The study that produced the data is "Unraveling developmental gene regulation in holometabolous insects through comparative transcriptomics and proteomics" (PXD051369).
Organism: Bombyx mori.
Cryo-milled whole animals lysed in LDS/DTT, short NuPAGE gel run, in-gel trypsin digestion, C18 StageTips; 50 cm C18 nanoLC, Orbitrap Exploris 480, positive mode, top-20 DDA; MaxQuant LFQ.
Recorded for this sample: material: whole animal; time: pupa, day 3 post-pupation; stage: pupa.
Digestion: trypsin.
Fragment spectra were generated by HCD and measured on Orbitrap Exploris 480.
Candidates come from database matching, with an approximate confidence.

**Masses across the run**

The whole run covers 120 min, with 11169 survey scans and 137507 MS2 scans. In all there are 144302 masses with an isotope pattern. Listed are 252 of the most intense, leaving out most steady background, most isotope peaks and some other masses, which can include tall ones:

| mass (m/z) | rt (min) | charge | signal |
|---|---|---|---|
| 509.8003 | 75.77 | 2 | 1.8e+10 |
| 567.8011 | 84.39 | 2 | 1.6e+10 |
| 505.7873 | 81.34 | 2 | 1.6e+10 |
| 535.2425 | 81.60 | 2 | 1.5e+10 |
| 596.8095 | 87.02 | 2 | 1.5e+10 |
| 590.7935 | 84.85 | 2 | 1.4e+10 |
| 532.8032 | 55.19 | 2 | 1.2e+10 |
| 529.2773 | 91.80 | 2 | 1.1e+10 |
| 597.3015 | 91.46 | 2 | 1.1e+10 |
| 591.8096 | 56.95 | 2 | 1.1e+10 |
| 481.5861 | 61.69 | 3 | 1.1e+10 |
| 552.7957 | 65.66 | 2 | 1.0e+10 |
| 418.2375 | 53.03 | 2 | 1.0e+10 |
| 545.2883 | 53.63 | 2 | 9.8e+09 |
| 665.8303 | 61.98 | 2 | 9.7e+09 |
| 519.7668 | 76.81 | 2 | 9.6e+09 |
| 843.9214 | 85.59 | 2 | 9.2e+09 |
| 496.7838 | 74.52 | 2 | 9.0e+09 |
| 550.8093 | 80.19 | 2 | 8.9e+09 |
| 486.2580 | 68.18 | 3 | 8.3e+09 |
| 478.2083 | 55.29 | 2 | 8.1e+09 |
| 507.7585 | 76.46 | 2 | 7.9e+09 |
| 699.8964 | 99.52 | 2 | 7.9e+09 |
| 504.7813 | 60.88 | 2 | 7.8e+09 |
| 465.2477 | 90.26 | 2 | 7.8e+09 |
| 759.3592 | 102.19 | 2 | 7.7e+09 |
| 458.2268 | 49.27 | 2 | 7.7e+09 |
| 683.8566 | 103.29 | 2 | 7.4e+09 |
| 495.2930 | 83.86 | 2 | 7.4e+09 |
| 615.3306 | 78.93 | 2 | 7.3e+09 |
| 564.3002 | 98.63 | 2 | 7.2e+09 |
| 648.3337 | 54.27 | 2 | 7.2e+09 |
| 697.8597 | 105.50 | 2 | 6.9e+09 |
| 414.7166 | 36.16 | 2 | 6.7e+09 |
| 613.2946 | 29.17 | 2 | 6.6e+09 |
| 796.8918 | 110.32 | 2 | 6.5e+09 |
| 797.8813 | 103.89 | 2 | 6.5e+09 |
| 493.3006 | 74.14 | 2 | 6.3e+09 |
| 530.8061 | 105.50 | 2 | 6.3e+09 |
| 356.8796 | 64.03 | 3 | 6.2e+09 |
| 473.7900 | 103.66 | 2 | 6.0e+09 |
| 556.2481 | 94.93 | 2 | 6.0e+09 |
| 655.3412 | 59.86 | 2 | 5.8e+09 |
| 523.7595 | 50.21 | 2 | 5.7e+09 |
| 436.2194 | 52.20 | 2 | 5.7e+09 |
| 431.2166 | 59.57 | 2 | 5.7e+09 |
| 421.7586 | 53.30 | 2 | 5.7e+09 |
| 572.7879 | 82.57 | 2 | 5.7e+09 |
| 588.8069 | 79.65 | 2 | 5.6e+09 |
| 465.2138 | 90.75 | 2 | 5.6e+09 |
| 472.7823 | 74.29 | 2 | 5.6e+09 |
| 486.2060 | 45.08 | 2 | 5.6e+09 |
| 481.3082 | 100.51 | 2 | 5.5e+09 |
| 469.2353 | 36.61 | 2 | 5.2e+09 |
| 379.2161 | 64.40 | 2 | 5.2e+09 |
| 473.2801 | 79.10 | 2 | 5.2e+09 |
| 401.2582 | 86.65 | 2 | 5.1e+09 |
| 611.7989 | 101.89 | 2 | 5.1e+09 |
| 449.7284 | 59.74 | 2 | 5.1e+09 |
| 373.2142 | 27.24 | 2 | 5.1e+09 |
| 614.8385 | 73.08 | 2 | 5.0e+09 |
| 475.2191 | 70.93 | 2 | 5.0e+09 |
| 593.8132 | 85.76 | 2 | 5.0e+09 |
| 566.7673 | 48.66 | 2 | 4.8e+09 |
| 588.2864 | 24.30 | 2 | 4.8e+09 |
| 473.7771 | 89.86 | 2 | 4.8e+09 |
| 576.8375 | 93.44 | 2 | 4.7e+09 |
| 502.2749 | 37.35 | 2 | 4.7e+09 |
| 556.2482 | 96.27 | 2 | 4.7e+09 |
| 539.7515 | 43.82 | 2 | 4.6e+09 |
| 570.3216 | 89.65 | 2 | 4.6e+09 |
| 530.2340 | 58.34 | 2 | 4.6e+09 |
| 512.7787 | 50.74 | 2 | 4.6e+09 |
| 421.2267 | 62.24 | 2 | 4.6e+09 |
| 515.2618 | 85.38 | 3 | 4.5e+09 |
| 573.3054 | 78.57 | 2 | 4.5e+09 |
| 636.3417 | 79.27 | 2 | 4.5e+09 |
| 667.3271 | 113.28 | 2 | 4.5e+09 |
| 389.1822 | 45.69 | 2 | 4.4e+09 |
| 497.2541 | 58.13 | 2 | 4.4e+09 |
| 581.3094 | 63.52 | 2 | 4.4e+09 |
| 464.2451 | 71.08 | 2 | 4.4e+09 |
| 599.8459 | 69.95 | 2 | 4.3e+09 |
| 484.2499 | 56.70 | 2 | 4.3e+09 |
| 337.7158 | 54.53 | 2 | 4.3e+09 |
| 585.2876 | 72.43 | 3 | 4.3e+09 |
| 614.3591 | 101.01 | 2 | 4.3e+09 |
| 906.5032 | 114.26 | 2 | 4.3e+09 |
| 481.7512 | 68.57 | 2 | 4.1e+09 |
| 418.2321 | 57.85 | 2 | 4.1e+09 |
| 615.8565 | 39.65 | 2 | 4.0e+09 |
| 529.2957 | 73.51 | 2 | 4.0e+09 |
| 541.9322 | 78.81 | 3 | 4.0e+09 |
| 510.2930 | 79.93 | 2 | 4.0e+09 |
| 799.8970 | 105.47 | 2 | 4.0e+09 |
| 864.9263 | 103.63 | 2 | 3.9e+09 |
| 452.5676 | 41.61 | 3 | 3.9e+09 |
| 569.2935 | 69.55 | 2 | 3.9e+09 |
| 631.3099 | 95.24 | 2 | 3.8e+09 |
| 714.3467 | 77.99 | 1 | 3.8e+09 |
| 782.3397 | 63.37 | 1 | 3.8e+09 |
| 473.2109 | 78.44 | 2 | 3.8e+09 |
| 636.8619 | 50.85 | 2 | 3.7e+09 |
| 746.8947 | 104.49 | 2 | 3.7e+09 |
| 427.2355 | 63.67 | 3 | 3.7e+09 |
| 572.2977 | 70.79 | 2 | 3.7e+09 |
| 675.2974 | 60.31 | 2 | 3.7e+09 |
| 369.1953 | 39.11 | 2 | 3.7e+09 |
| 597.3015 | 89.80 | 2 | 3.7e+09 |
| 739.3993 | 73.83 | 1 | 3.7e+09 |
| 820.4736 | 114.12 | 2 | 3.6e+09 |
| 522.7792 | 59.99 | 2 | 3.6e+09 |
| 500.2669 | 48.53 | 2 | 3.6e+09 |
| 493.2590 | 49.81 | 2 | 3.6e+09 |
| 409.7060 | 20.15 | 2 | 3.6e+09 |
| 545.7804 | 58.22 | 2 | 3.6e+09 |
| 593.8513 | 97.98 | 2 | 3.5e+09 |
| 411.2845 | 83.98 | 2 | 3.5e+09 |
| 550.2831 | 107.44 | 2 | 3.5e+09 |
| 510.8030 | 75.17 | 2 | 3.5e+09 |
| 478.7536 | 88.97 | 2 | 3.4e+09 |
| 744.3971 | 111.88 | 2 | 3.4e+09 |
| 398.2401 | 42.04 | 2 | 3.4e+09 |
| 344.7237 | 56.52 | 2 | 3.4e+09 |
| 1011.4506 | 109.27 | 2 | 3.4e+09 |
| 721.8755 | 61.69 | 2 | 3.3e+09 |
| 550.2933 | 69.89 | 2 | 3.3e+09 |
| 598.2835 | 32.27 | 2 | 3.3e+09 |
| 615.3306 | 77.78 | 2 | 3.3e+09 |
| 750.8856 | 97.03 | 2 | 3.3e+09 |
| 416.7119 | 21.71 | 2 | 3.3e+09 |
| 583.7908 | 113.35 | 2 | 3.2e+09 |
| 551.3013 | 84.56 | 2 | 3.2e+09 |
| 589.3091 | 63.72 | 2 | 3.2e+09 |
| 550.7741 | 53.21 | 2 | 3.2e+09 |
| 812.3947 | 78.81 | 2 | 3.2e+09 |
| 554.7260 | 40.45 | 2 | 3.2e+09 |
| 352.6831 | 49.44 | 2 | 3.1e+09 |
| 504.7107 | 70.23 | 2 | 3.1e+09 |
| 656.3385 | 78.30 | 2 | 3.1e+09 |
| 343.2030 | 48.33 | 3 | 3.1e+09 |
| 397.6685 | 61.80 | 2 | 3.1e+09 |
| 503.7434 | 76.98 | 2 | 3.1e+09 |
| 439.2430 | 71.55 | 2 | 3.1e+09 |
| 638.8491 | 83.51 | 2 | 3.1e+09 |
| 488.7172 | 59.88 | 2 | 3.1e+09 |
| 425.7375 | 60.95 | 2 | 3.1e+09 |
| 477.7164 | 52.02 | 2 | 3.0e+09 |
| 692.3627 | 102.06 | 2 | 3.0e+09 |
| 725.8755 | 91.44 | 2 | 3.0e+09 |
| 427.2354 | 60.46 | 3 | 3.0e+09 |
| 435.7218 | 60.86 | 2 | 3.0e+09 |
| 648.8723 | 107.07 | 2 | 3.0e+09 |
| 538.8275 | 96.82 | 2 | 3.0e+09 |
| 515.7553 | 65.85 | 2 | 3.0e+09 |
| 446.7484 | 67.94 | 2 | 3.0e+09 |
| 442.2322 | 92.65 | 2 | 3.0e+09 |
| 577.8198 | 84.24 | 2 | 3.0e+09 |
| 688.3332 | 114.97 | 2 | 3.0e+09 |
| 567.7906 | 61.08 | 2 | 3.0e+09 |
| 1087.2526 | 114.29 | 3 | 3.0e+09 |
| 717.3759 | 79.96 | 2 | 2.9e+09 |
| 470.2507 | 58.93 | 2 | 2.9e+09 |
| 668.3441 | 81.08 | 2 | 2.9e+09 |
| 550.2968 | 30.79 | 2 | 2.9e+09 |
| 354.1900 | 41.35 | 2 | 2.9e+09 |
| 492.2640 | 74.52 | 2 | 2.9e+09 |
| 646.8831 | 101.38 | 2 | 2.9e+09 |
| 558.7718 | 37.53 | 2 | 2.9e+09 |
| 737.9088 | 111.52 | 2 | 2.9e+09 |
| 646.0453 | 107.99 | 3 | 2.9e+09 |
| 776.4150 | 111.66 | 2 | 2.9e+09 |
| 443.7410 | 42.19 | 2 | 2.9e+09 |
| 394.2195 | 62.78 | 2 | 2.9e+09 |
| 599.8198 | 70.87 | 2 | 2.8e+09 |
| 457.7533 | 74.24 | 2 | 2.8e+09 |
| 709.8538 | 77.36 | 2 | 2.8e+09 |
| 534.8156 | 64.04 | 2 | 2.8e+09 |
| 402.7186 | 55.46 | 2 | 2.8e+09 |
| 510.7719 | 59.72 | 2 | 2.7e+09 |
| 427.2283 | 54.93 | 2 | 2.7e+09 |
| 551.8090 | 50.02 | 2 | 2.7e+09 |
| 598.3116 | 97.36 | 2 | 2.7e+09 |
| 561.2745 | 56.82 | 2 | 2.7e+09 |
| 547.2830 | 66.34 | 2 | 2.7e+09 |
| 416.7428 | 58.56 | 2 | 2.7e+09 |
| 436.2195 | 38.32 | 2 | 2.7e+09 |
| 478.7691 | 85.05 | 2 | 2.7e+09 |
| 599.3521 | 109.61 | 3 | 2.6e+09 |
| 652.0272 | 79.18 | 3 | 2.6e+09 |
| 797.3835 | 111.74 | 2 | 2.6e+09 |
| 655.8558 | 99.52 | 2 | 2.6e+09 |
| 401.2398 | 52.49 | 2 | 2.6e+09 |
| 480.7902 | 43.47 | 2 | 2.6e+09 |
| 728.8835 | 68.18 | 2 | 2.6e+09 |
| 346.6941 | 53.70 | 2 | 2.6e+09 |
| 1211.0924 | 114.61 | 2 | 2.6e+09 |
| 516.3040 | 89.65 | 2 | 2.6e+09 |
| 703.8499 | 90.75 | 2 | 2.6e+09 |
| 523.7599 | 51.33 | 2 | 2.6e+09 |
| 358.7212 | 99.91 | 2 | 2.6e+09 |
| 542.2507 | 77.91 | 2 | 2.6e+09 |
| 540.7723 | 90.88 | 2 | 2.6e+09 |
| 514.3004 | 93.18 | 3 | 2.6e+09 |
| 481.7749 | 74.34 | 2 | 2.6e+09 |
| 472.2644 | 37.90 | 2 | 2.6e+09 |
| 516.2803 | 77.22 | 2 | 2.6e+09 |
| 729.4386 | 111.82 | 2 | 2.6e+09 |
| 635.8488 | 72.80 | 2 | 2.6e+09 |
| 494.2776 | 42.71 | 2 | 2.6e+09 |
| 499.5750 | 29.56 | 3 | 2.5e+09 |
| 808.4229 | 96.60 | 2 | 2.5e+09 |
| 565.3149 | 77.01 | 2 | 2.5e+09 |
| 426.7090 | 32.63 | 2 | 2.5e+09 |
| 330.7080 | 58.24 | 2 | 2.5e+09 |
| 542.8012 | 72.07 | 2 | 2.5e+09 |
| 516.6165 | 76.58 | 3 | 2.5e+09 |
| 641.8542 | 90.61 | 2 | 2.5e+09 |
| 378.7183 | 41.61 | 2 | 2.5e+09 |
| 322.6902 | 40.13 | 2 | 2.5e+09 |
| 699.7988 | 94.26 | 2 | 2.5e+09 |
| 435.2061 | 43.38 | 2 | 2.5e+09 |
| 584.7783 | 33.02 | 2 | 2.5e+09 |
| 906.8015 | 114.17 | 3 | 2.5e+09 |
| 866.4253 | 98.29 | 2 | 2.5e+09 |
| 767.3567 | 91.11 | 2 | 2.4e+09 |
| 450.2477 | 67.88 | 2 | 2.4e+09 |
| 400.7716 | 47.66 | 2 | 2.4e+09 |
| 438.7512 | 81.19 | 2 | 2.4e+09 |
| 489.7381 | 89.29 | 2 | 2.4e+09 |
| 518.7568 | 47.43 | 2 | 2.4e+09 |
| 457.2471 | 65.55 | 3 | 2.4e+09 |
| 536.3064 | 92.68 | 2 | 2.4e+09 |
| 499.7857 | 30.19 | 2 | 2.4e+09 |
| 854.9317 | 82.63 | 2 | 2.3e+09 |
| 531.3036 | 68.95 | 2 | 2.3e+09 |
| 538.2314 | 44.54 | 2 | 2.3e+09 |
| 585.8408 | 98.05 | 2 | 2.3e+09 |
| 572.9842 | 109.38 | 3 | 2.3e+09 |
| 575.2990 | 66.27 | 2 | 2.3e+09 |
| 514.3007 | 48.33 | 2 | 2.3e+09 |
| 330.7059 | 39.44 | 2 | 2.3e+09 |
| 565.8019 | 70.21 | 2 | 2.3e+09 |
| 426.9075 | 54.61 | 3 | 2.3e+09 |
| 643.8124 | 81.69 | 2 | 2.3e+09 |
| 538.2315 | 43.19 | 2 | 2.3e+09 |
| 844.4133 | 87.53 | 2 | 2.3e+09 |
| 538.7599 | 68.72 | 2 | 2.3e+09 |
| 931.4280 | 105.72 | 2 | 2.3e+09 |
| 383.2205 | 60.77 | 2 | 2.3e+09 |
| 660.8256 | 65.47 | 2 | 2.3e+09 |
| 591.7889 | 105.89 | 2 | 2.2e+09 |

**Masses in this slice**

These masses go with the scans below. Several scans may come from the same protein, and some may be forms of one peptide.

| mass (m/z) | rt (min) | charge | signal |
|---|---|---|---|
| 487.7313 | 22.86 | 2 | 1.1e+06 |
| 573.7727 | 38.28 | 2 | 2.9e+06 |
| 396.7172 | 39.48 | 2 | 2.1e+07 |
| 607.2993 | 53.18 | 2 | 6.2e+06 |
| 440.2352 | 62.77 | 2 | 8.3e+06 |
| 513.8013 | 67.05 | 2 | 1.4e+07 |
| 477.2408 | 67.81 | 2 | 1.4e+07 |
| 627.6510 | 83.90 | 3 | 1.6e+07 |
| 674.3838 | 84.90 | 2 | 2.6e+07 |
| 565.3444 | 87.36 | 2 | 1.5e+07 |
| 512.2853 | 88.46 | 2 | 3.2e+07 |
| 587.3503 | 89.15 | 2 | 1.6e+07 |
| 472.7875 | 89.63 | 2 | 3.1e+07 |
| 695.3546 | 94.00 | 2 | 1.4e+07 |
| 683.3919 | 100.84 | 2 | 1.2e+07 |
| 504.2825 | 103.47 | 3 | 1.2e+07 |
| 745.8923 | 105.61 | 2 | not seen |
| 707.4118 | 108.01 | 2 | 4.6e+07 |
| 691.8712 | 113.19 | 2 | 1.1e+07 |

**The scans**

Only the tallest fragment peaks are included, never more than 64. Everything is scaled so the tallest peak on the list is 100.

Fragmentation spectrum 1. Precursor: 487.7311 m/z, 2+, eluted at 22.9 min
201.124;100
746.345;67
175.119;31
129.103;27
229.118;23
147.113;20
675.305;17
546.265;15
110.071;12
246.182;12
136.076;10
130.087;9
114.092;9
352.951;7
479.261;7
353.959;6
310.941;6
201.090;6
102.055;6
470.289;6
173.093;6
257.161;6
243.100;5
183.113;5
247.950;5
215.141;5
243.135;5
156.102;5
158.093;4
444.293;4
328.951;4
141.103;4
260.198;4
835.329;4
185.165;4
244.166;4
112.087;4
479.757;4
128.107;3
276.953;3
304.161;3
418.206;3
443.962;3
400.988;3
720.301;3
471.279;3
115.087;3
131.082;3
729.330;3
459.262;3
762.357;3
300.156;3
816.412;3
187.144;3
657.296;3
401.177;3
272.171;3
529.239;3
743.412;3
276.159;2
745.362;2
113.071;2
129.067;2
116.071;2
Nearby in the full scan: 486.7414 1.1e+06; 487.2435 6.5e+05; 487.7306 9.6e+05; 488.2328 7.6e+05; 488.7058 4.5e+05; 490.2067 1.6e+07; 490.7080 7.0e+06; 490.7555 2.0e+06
What it could be: {"DIAEQNER": "very strong"}
Peak annotations:
ion	m/z
imm(E)	102.055
imm(R-NH3)	112.087
y1-NH3	158.093
y1	175.119
a2	201.124
b2	229.118
b3	300.156
y2	304.161
y3-NH3	401.177
y3	418.206
y4-NH3	529.239
y4	546.265
y5-H2O	657.296
y5	675.305
y6	746.345

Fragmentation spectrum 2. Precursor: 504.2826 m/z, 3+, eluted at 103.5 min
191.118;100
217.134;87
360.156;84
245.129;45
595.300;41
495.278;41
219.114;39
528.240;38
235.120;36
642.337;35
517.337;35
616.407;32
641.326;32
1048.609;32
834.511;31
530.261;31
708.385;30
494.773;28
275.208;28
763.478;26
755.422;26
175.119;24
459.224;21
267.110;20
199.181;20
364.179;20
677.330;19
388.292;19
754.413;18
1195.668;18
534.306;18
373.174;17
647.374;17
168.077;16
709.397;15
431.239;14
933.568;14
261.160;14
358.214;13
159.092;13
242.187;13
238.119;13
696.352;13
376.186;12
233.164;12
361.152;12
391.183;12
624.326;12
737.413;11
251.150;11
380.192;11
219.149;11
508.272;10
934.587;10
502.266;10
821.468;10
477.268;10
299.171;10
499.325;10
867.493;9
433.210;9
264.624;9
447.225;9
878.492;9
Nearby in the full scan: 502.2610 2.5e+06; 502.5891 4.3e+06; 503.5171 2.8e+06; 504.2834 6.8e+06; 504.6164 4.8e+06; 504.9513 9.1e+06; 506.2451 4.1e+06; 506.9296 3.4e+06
What it could be: {"FAPFDVAFVEIKK": "very strong"}
Peak annotations:
ion	m/z
a2	191.118
b2	219.114
y2	275.208
int. PFD	360.156
int. FVE	376.186
y3	388.292
int. FDVA	433.210
int. AFVE	447.225
int. PFDV	459.224
y4-H2O	499.325
y4	517.337
int. PFDVA	530.261
y5	616.407
b6	677.330
y6	763.478
y7	834.511
y8	933.568
y9	1048.609
y10	1195.668

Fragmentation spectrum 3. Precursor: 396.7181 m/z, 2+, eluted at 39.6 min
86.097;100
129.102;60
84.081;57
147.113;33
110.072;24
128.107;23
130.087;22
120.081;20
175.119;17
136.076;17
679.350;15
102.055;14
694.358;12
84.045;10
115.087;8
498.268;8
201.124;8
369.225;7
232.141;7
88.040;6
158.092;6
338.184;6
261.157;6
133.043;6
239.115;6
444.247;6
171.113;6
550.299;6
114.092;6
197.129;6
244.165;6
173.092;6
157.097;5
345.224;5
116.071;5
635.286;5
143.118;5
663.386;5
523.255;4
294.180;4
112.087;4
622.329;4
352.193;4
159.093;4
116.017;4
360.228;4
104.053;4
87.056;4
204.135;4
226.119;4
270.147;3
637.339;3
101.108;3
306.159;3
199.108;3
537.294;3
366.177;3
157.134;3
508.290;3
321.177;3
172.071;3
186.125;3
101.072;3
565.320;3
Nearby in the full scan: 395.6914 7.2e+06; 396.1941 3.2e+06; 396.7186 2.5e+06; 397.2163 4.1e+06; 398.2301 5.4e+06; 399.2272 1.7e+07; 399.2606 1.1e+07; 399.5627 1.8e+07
What it could be: {"LGVAMSSK": "very strong"}
Peak annotations:
ion	m/z
imm(K-NH3)	84.081
imm(L/I)	86.097
imm(K)	101.108
imm(M)	104.053
y1-H2O	129.102
y1-NH3	130.087
a2	143.118
y1	147.113
b2	171.113
y3	321.177
y5	523.255
y6	622.329
y7	679.350

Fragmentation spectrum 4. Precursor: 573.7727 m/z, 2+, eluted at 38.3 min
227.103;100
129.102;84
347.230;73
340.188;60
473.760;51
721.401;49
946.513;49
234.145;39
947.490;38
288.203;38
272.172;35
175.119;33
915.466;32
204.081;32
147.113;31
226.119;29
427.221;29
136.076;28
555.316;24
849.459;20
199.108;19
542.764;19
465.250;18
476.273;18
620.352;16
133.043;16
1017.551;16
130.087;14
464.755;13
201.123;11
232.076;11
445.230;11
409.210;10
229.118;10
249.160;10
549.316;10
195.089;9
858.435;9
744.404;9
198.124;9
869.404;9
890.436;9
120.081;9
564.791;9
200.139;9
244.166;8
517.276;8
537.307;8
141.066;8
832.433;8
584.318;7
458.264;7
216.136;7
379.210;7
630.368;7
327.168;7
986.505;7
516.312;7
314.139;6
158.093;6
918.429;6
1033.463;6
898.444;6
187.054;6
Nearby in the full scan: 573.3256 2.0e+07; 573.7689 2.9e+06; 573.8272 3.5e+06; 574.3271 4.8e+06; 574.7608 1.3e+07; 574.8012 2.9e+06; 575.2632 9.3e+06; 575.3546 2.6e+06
What it could be: {"C(cam)AGNNLNDIR": "very strong"}
Peak annotations:
ion	m/z
a1	133.043
y1-NH3	158.093
y1	175.119
a2	204.081
b2	232.076
y2	288.203
y4	517.276
y6	744.404
y8-NH3	898.444
y8	915.466
y9	986.505
Probable co-eluting peptide: KAPQTAAVGFR (2+, m/z 573.32): b2 200.139, y3 379.210, y5 549.316, y6 620.352, y7 721.401, y8 849.459, y9 946.513, y10 1017.551

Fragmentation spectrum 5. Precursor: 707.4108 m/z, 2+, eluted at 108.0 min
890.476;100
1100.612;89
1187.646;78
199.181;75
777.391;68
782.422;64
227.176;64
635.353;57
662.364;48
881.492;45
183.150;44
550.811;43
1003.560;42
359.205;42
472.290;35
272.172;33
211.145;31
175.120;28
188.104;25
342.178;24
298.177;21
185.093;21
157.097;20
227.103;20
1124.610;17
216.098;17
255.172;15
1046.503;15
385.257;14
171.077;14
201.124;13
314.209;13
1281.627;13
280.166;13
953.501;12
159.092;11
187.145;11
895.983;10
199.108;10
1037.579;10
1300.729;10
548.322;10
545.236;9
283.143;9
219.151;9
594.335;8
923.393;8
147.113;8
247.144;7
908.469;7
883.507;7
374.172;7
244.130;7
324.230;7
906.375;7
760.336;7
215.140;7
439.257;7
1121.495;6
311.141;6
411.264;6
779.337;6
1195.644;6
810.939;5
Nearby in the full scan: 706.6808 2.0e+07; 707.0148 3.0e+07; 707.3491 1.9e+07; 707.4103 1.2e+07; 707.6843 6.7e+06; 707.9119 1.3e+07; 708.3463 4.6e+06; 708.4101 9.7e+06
What it could be: {"ILSPLLDNYLPR": "very strong"}
Peak annotations:
ion	m/z
int. SP-CO	157.097
y1	175.120
int. PL-CO	183.150
int. SP	185.093
a2	199.181
int. LS	201.124
int. PL	211.145
b2	227.176
y2	272.172
int. LSP-H2O	280.166
int. LSP	298.177
b3	314.209
int. PLL	324.230
y3	385.257
b4	411.264
int. PLLD	439.257
y4	548.322
y9++	550.811
y5	662.364
y6	777.391
y7	890.476
y8	1003.560
y9	1100.612
y10	1187.646
y11	1300.729

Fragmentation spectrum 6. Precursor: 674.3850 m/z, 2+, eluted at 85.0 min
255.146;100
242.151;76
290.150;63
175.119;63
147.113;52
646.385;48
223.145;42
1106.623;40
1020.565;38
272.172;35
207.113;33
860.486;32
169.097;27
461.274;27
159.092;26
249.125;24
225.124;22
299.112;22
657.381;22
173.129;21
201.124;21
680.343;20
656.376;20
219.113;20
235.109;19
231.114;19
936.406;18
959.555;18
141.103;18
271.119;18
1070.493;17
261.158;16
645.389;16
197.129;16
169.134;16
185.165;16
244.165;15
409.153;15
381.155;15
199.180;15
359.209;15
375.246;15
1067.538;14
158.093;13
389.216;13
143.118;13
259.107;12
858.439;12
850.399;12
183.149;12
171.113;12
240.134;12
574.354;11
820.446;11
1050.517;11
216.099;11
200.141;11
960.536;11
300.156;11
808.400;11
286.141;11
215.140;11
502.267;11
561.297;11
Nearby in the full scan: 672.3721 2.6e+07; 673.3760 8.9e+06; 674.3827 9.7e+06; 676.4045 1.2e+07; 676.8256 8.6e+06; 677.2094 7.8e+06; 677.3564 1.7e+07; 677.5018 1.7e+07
What it could be: {"IQFVNTAISNIK": "very strong"}
Peak annotations:
ion	m/z
y1	147.113
b2-NH3	225.124
b2	242.151
b3	389.216
y4	461.274
y5	574.354
y6	645.389
y8	860.486
y9	959.555
y10	1106.623

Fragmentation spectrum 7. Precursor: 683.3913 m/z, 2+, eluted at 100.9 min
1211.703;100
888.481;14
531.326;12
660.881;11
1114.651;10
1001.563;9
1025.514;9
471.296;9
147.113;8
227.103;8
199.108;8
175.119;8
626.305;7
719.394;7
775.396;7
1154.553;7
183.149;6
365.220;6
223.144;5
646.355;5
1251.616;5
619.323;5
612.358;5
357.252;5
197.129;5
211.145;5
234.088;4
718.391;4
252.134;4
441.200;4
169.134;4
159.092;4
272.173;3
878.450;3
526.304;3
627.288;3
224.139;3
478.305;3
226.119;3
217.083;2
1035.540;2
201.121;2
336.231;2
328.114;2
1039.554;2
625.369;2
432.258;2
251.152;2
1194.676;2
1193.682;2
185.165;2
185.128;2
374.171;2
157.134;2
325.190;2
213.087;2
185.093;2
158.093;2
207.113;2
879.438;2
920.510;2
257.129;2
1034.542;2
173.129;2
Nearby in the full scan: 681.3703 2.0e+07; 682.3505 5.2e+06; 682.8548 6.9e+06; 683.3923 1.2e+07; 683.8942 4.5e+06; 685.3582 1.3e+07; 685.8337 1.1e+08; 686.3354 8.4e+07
What it could be: {"(cam)-PPLILEDVSLGR": "moderate"}
Peak annotations:
ion	m/z
y1-NH3	158.093
y1	175.119
int. PL-CO	183.149
int. PL	211.145
a2	224.139
b2	252.134
b3	365.220
y4	432.258
b4	478.305
y5	531.326
y6	646.355
y7	775.396
y8	888.481
y9	1001.563
y10	1114.651
y11-H2O	1193.682
y11-NH3	1194.676
y11	1211.703

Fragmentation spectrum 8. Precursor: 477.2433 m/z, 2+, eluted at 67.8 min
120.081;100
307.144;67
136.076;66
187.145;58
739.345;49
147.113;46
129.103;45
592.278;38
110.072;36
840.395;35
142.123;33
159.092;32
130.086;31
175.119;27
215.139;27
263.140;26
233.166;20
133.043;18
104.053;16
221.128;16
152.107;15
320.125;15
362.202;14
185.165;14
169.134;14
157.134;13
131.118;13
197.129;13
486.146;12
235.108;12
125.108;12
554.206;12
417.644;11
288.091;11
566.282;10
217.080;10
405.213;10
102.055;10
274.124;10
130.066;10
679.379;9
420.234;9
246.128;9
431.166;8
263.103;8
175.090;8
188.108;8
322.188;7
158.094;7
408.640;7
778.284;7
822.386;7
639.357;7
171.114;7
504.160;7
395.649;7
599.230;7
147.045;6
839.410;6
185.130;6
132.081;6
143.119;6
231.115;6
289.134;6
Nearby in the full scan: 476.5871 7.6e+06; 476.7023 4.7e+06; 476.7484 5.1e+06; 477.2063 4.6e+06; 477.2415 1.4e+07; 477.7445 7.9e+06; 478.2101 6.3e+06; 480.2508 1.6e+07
What it could be: {"LTFDGLC(cam)K": "strong"}
Peak annotations:
ion	m/z
imm(F)	120.081
y1-H2O	129.103
y1-NH3	130.086
imm(C(cam))	133.043
int. GL-CO	143.119
y1	147.113
int. GL	171.114
a2	187.145
b2-H2O	197.129
b2	215.139
int. FD-CO	235.108
int. LC(cam)-CO	246.128
int. FD	263.103
int. LC(cam)	274.124
y2-H2O	289.134
y2	307.144
int. FDG	320.125
y5	592.278
y6	739.345
y7-H2O	822.386
y7	840.395

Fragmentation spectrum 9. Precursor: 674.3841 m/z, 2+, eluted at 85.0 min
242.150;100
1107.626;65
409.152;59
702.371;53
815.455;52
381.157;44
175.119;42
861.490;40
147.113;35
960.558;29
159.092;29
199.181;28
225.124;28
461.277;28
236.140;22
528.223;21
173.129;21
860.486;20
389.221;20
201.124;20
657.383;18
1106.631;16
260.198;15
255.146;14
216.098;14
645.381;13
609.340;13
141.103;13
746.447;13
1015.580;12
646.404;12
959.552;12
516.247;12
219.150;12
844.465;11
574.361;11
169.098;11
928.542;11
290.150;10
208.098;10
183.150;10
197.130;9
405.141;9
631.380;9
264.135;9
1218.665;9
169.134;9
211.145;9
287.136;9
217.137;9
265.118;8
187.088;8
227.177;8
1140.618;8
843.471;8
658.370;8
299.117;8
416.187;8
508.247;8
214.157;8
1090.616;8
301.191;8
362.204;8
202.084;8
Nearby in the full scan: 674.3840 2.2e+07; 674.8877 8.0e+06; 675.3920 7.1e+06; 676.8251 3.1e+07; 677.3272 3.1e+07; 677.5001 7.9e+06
Same precursor as scan 6 and at about the same time. Recurring here: that scan's b3, y1, y4, y5, y6, y8, y9 and y10.
What it could be: {"IQFVNTAISNIK": "very strong"}
Peak annotations:
ion	m/z
y1	147.113
a2	214.157
b2-NH3	225.124
b2	242.150
y2	260.198
int. NTA	287.136
b3	389.221
y4	461.277
y5	574.361
y11-NH3++	609.340
y6	645.381
y7	746.447
y8-NH3	843.471
y8	860.486
y9	959.552
y10	1106.631

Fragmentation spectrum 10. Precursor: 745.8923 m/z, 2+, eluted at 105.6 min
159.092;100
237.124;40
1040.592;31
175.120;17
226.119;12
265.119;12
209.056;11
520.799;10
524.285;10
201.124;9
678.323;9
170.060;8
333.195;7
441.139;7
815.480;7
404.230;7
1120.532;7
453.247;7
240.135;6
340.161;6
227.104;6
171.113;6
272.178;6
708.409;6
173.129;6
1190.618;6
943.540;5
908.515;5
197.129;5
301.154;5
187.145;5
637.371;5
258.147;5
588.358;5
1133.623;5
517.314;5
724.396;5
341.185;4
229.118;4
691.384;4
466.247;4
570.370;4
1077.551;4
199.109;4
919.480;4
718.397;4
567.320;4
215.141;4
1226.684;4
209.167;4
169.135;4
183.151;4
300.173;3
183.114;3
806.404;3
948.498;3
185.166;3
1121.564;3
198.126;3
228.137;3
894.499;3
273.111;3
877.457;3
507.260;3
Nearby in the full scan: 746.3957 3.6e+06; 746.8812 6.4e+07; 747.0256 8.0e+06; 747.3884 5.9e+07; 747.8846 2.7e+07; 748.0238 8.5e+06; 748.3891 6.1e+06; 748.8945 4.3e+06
What it could be: {"TYWPQNLAIAWK": "very strong"}
Peak annotations:
ion	m/z
imm(W)	159.092
int. PQ-CO	198.126
int. PQ	226.119
int. NL	228.137
a2	237.124
b2	265.119
y2	333.195
int. PQN	340.161
y3	404.230
int. PQNL	453.247
y4	517.314
y9++	520.799
int. PQNLA	524.285
y5	588.358
int. PQNLAI	637.371
y7	815.480
y8	943.540
y9	1040.592
y10	1226.684

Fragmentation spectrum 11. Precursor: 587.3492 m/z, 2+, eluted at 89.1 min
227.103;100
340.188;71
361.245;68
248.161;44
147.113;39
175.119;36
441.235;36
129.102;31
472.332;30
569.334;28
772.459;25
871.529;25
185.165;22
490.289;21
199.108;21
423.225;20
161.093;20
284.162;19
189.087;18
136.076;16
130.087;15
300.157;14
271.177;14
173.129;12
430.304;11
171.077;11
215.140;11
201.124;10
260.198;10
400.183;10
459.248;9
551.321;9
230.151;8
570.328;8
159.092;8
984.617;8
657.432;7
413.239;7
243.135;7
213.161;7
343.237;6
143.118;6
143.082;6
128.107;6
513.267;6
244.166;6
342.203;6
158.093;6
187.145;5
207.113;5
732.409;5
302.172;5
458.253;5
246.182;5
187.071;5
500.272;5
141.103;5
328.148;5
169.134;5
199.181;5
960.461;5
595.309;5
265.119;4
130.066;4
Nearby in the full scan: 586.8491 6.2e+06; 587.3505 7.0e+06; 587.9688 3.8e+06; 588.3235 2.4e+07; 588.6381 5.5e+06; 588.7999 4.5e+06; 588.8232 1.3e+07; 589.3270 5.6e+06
What it could be: {"TSLVDNIGIIK isolated at M+1": "very strong"}
Peak annotations:
ion	m/z
y1-H2O	129.102
y1-NH3	130.087
y1	147.113
a2	161.093
b2-H2O	171.077
b2	189.087
y2	260.198
b3-H2O	284.162
b3	302.172
int. DNIG	400.183
y4	430.304
y6	657.432
y7	772.459
y8	871.529
y9	984.617

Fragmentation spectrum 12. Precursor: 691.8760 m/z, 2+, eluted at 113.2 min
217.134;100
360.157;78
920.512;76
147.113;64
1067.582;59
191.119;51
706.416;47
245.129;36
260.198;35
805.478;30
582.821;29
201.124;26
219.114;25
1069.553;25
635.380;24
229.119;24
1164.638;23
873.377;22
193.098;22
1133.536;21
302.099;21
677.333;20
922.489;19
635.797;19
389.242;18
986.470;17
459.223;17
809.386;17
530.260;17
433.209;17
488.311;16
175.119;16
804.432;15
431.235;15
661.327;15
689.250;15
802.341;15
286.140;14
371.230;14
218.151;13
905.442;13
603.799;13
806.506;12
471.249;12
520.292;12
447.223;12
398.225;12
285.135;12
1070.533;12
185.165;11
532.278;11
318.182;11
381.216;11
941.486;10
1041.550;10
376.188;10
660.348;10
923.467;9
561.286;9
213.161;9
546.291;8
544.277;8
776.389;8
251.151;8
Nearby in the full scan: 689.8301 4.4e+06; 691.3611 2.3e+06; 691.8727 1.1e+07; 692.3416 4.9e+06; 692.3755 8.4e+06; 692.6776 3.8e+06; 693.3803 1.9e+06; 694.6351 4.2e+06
Relative to scan 2, the neutral mass is about 128.09 Da lighter. The peaks in common include scan 2's b2 and b6. Shifted by that mass: scan 2's y3 to 260.198 (y2 here), y4 to 389.242 (y3 here), y5 to 488.311 (y4 here), y6 to 635.380 (y5 here), y7 to 706.416 (y6 here).
What it could be: {"FAPFDVAFVEIK": "strong"}
Peak annotations:
ion	m/z
y1	147.113
a2	191.119
b2	219.114
y2	260.198
int. DVA	286.140
int. VAF	318.182
int. PFD	360.157
y3-H2O	371.230
int. FVE	376.188
y3	389.242
int. FDVA	433.209
int. AFVE	447.223
int. PFDV	459.223
y4	488.311
int. PFDVA	530.260
y10++	582.821
y5	635.380
b6	677.333
y6	706.416
y7	805.478
y8	920.512
y9	1067.582
y10	1164.638

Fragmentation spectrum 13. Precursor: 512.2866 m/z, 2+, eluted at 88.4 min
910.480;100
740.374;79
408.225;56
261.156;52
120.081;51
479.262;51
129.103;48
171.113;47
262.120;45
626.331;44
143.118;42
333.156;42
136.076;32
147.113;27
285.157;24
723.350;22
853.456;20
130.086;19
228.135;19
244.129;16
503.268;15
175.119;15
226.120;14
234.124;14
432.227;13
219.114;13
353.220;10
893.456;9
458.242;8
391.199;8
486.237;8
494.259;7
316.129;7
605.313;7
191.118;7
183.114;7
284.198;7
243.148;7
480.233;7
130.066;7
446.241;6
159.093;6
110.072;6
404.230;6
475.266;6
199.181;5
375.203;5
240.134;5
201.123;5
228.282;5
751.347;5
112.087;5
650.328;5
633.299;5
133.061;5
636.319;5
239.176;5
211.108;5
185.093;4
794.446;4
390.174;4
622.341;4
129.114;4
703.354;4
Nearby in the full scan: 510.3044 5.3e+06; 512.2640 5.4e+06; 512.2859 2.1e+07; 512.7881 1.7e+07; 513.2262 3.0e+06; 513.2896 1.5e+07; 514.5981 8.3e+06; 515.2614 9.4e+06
What it could be: {"IGINFAFNK": "very strong"}
Peak annotations:
ion	m/z
imm(F)	120.081
y1-H2O	129.103
y1-NH3	130.086
a2	143.118
y1	147.113
b2	171.113
int. FA-CO	191.118
int. FA	219.114
int. IN	228.135
int. NF-CO	234.124
y4++	240.134
y2-H2O	243.148
y2-NH3	244.129
y2	261.156
int. NF	262.120
b3	284.198
int. GIN	285.157
int. NFA	333.156
int. INF	375.203
y3-NH3	391.199
y3	408.225
int. GINF	432.227
int. INFA	446.241
y4	479.262
y5	626.331
y6-NH3	723.350
y6	740.374
y7	853.456
y8-NH3	893.456
y8	910.480

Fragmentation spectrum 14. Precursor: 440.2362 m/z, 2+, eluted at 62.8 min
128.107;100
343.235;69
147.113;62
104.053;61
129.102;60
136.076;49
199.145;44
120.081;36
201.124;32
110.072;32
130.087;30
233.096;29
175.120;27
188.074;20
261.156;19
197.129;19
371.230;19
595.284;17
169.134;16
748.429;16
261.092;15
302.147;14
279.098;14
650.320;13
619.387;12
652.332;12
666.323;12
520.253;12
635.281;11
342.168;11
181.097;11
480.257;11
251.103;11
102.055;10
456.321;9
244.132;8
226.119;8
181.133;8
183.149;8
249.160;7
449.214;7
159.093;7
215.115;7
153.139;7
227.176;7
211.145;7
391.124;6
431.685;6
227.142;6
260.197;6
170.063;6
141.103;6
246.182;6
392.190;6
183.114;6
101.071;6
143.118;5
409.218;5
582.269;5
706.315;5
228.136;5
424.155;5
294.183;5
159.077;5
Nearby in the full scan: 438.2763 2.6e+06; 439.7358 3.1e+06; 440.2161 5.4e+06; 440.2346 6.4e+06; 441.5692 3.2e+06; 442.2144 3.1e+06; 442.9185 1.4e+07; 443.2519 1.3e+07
What it could be: {"MEYLPVK": "very strong"}
Peak annotations:
ion	m/z
imm(E)	102.055
imm(M)	104.053
y1-H2O	129.102
y1-NH3	130.087
imm(Y)	136.076
y1	147.113
a2	233.096
y2	246.182
b2	261.092
y3	343.235
b3	424.155
y4	456.321
y5	619.387
y6	748.429

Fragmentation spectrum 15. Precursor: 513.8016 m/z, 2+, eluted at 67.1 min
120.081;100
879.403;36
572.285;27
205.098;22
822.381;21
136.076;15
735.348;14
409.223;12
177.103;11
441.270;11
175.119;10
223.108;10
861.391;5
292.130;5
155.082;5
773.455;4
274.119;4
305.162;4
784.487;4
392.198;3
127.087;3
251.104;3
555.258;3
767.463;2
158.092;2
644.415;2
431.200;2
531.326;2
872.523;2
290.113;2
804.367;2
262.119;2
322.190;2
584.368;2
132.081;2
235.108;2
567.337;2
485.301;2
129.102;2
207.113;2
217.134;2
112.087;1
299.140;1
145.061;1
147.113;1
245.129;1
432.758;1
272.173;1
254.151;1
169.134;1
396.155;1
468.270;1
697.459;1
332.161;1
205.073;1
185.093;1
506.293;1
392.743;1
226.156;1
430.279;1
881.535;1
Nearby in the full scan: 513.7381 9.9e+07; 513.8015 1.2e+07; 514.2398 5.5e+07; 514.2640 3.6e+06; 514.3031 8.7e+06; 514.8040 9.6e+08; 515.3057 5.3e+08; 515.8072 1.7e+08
What it could be: {"GPVELTGVVR": "strong"}
Peak annotations:
ion	m/z
imm(R-NH3)	112.087
a2	127.087
b2	155.082
y1-NH3	158.092
y1	175.119
a3	226.156
b3	254.151
y4	430.279
y5	531.326
y6	644.415
y7	773.455
y8	872.523
Probable co-eluting peptide: FGSYYSFR (2+, m/z 513.74): b2 205.098, b3 292.130, y2 322.190, y3 409.223, y4 572.285, y5 735.348, y6 822.381, y7 879.403

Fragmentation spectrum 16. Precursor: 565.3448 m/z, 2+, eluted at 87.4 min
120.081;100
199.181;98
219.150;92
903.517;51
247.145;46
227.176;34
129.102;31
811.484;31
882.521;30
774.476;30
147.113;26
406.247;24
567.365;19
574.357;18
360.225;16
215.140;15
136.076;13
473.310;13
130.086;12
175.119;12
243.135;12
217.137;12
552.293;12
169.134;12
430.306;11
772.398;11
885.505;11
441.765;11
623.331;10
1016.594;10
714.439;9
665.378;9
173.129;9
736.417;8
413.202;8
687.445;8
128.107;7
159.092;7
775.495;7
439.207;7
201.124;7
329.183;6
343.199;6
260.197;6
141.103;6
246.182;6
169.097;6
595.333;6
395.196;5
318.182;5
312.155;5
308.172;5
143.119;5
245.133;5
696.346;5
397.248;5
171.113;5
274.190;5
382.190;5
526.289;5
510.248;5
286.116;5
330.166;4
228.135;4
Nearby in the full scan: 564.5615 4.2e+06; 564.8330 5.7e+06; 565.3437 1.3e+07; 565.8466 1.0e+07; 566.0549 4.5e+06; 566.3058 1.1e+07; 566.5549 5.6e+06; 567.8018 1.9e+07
What it could be: {"LLESLTLNVK": "very strong"}
Peak annotations:
ion	m/z
y1-H2O	129.102
y1-NH3	130.086
y1	147.113
a2	199.181
b2	227.176
y2	246.182
int. LES-H2O	312.155
int. TLN	329.183
int. LES	330.166
y3-NH3	343.199
y3	360.225
y4	473.310
y5	574.357
y6	687.445
y7	774.476
y8-H2O	885.505
y8	903.517
y9	1016.594

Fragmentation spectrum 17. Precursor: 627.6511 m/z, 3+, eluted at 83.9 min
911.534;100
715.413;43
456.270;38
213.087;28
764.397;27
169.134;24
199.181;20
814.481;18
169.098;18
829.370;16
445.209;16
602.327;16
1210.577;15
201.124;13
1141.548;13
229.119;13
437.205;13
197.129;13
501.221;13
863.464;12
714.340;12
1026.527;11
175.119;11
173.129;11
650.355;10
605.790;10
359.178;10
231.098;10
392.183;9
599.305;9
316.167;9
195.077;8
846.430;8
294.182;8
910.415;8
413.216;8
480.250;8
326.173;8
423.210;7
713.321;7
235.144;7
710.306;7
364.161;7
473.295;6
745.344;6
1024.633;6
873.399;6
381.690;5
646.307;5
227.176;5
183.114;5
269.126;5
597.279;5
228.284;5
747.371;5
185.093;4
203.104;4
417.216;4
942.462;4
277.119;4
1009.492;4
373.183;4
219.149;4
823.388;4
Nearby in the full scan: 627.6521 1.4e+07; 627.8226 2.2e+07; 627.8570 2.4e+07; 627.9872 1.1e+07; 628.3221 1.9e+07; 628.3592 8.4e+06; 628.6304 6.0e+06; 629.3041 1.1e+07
What it could be: {"LLPAFEPGNLDDSVHEK": "strong"}
Peak annotations:
ion	m/z
a2	199.181
b2	227.176
y3	413.216
y11-NH3++	597.279
y11++	605.790
y6	714.340
y7	829.370
y8	942.462
y11	1210.577

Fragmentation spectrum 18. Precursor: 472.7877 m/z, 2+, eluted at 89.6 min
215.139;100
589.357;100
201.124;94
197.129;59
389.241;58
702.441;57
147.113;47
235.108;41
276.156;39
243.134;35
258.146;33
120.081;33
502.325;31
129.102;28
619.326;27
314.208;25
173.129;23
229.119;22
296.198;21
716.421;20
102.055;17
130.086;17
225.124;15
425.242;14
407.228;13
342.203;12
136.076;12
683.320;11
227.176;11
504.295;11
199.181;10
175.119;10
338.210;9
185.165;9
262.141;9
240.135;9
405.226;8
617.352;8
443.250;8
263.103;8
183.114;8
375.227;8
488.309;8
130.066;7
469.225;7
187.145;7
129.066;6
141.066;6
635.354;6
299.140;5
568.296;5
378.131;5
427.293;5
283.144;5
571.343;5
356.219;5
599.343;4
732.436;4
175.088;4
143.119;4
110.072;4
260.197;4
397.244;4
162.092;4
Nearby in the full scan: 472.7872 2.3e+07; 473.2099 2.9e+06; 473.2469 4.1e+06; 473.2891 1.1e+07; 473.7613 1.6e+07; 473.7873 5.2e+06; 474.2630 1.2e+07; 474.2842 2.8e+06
What it could be: {"ELLSILEK": "very strong"}
Peak annotations:
ion	m/z
a1	102.055
y1-H2O	129.102
y1-NH3	130.086
y1	147.113
int. LS-CO	173.129
int. LS-H2O	183.114
int. LL-CO	199.181
int. LS	201.124
a2	215.139
b2-H2O	225.124
int. LL	227.176
b2	243.134
y2-H2O	258.146
y2	276.156
int. LLS-H2O	296.198
int. LLS	314.208
b3-H2O	338.210
b3	356.219
y3	389.241
b4-H2O	425.242
int. LLSI	427.293
b4	443.250
y4	502.325
y5-H2O	571.343
y5	589.357
y6	702.441

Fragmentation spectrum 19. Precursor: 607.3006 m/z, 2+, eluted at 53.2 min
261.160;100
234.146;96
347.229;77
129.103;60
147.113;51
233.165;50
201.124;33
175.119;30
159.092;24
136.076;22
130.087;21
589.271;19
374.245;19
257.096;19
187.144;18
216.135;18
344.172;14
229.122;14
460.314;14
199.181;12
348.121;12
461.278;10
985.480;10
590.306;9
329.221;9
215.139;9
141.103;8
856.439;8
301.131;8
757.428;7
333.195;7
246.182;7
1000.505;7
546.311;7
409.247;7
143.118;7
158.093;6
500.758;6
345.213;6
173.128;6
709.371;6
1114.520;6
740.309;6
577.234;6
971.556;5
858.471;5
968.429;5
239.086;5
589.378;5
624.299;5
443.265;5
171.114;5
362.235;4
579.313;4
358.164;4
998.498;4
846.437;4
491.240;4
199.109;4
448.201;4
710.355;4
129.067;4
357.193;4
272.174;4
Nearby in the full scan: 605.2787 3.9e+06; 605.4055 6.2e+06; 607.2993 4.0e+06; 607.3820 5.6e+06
What it could be: {"VEEFYHYVK": "very strong"}
Peak annotations:
ion	m/z
y1-H2O	129.103
y1-NH3	130.087
imm(Y)	136.076
y1	147.113
a2	201.124
b2	229.122
y2	246.182
b3	358.164
y3	409.247
int. FYH	448.201
y4	546.311
y5	709.371
y6	856.439
b7	968.429
y7	985.480
y8	1114.520

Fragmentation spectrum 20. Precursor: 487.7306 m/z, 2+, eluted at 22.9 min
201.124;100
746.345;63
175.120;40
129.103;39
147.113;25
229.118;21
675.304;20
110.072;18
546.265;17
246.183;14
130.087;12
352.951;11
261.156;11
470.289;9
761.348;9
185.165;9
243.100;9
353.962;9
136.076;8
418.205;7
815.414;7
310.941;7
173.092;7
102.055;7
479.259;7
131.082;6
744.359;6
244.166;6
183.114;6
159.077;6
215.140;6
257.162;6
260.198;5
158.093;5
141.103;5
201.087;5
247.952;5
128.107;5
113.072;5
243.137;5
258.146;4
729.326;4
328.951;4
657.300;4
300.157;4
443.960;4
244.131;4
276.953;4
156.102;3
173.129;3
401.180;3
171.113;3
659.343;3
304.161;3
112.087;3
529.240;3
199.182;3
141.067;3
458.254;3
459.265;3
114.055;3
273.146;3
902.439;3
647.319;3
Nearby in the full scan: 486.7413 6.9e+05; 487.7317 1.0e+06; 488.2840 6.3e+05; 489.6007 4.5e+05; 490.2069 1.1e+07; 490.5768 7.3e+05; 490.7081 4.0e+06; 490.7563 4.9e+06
Same precursor as scan 1 and at about the same time. The peaks in common include scan 1's b2, b3, y1, y2, y3, y4, y5 and y6.
What it could be: {"DIAEQNER": "very strong"}
Peak annotations:
ion	m/z
imm(E)	102.055
imm(R-NH3)	112.087
y1-NH3	158.093
int. AE-CO	173.092
y1	175.120
int. AE	201.087
a2	201.124
b2	229.118
b3	300.157
y2	304.161
y3-NH3	401.180
y3	418.205
y4-NH3	529.240
y4	546.265
y5-H2O	657.300
y5	675.304
y6	746.345

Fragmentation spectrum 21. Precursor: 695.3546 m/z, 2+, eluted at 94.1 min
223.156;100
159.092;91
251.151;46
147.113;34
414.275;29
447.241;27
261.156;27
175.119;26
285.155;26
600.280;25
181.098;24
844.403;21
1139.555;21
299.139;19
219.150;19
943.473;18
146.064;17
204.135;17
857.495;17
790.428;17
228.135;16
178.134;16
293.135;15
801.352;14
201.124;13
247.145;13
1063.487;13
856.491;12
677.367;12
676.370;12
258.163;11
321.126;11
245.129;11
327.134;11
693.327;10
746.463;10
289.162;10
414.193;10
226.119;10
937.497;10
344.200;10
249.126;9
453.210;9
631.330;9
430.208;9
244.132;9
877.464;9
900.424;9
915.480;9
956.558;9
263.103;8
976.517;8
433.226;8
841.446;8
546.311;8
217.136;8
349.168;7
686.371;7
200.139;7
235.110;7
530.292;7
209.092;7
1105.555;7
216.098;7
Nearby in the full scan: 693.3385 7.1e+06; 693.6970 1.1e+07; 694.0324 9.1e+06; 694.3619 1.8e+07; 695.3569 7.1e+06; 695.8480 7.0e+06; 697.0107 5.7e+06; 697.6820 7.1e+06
What it could be: {"HISDFPFVWNK": "very strong"}
Peak annotations:
ion	m/z
y1	147.113
imm(W)	159.092
int. IS	201.124
int. FP-CO	217.136
int. FV-CO	219.150
a2	223.156
int. DF-CO	235.110
y2-NH3	244.132
int. FP	245.129
int. FV	247.145
b2	251.151
y2	261.156
int. DF	263.103
int. PFV	344.200
b6++	349.168
y3-NH3	430.208
int. FVW	433.226
y3	447.241
b4	453.210
y4	546.311
b5	600.280
y6	790.428
b7	844.403
a8	915.480
y7	937.497
b8	943.473
y9	1139.555

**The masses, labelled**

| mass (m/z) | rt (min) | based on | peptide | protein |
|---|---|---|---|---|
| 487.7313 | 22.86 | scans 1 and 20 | DIAEQNER | Uncharacterized protein (A0A8R2M2D5) |
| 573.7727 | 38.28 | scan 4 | C(cam)AGNNLNDIR | Uncharacterized protein (A0A8R2M2D5) |
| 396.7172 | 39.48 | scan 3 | LGVAMSSK | Uncharacterized protein (A0A8R2M2D5) |
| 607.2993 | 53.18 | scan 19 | VEEFYHYVK | Uncharacterized protein (A0A8R2M2D5) |
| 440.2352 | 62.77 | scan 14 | MEYLPVK | SURF1-like protein (Q2F5K9) |
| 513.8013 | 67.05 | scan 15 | GPVELTGVVR | SURF1-like protein (Q2F5K9) |
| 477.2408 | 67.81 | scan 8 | LTFDGLC(cam)K | Uncharacterized protein (A0A8R2M2D5) |
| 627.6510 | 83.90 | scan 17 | LLPAFEPGNLDDSVHEK | Uncharacterized protein (A0A8R2M2D5) |
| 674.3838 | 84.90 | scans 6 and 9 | IQFVNTAISNIK | Uncharacterized protein (A0A8R2M2D5) |
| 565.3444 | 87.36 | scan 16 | LLESLTLNVK | Uncharacterized protein (A0A8R2M2D5) |
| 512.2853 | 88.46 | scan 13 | IGINFAFNK | Uncharacterized protein (A0A8R2M2D5) |
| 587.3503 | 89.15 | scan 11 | TSLVDNIGIIK isolated at M+1 | Uncharacterized protein (A0A8R2M2D5) |
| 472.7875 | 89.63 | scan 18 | ELLSILEK | Uncharacterized protein (A0A8R2M2D5) |
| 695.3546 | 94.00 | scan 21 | HISDFPFVWNK | Uncharacterized protein (A0A8R2M2D5) |
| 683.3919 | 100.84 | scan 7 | (cam)-PPLILEDVSLGR (uncertain) | Uncharacterized protein (A0A8R2M2D5), if the peptide is right |
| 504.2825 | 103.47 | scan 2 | FAPFDVAFVEIKK | Uncharacterized protein (A0A8R2M2D5) |
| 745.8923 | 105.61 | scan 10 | TYWPQNLAIAWK | Uncharacterized protein (A0A8R2M2D5) |
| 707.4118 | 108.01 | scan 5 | ILSPLLDNYLPR | Uncharacterized protein (A0A8R2M2D5) |
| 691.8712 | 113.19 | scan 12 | FAPFDVAFVEIK | Uncharacterized protein (A0A8R2M2D5) |

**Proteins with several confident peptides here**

- Scans 1, 2, 3, 4, 5, 6, 8, 9, 10, 11, 12, 13, 16, 17, 18, 19, 20 and 21: 16 peptides of Uncharacterized protein (A0A8R2M2D5). These scans cover residues 125-133, 321-328, 342-354, 375-384, 403-414, 509-519, 531-541, 624-635, 663-670, 755-763, 792-799, 918-925, 929-940, 958-967 and 1021-1037 of its 1157 residues. Scan 7 may belong here too.
- Scans 14 and 15: 2 peptides of SURF1-like protein (693110, Q2F5K9). These scans cover residues 106-112 and 192-201 of its 294 residues.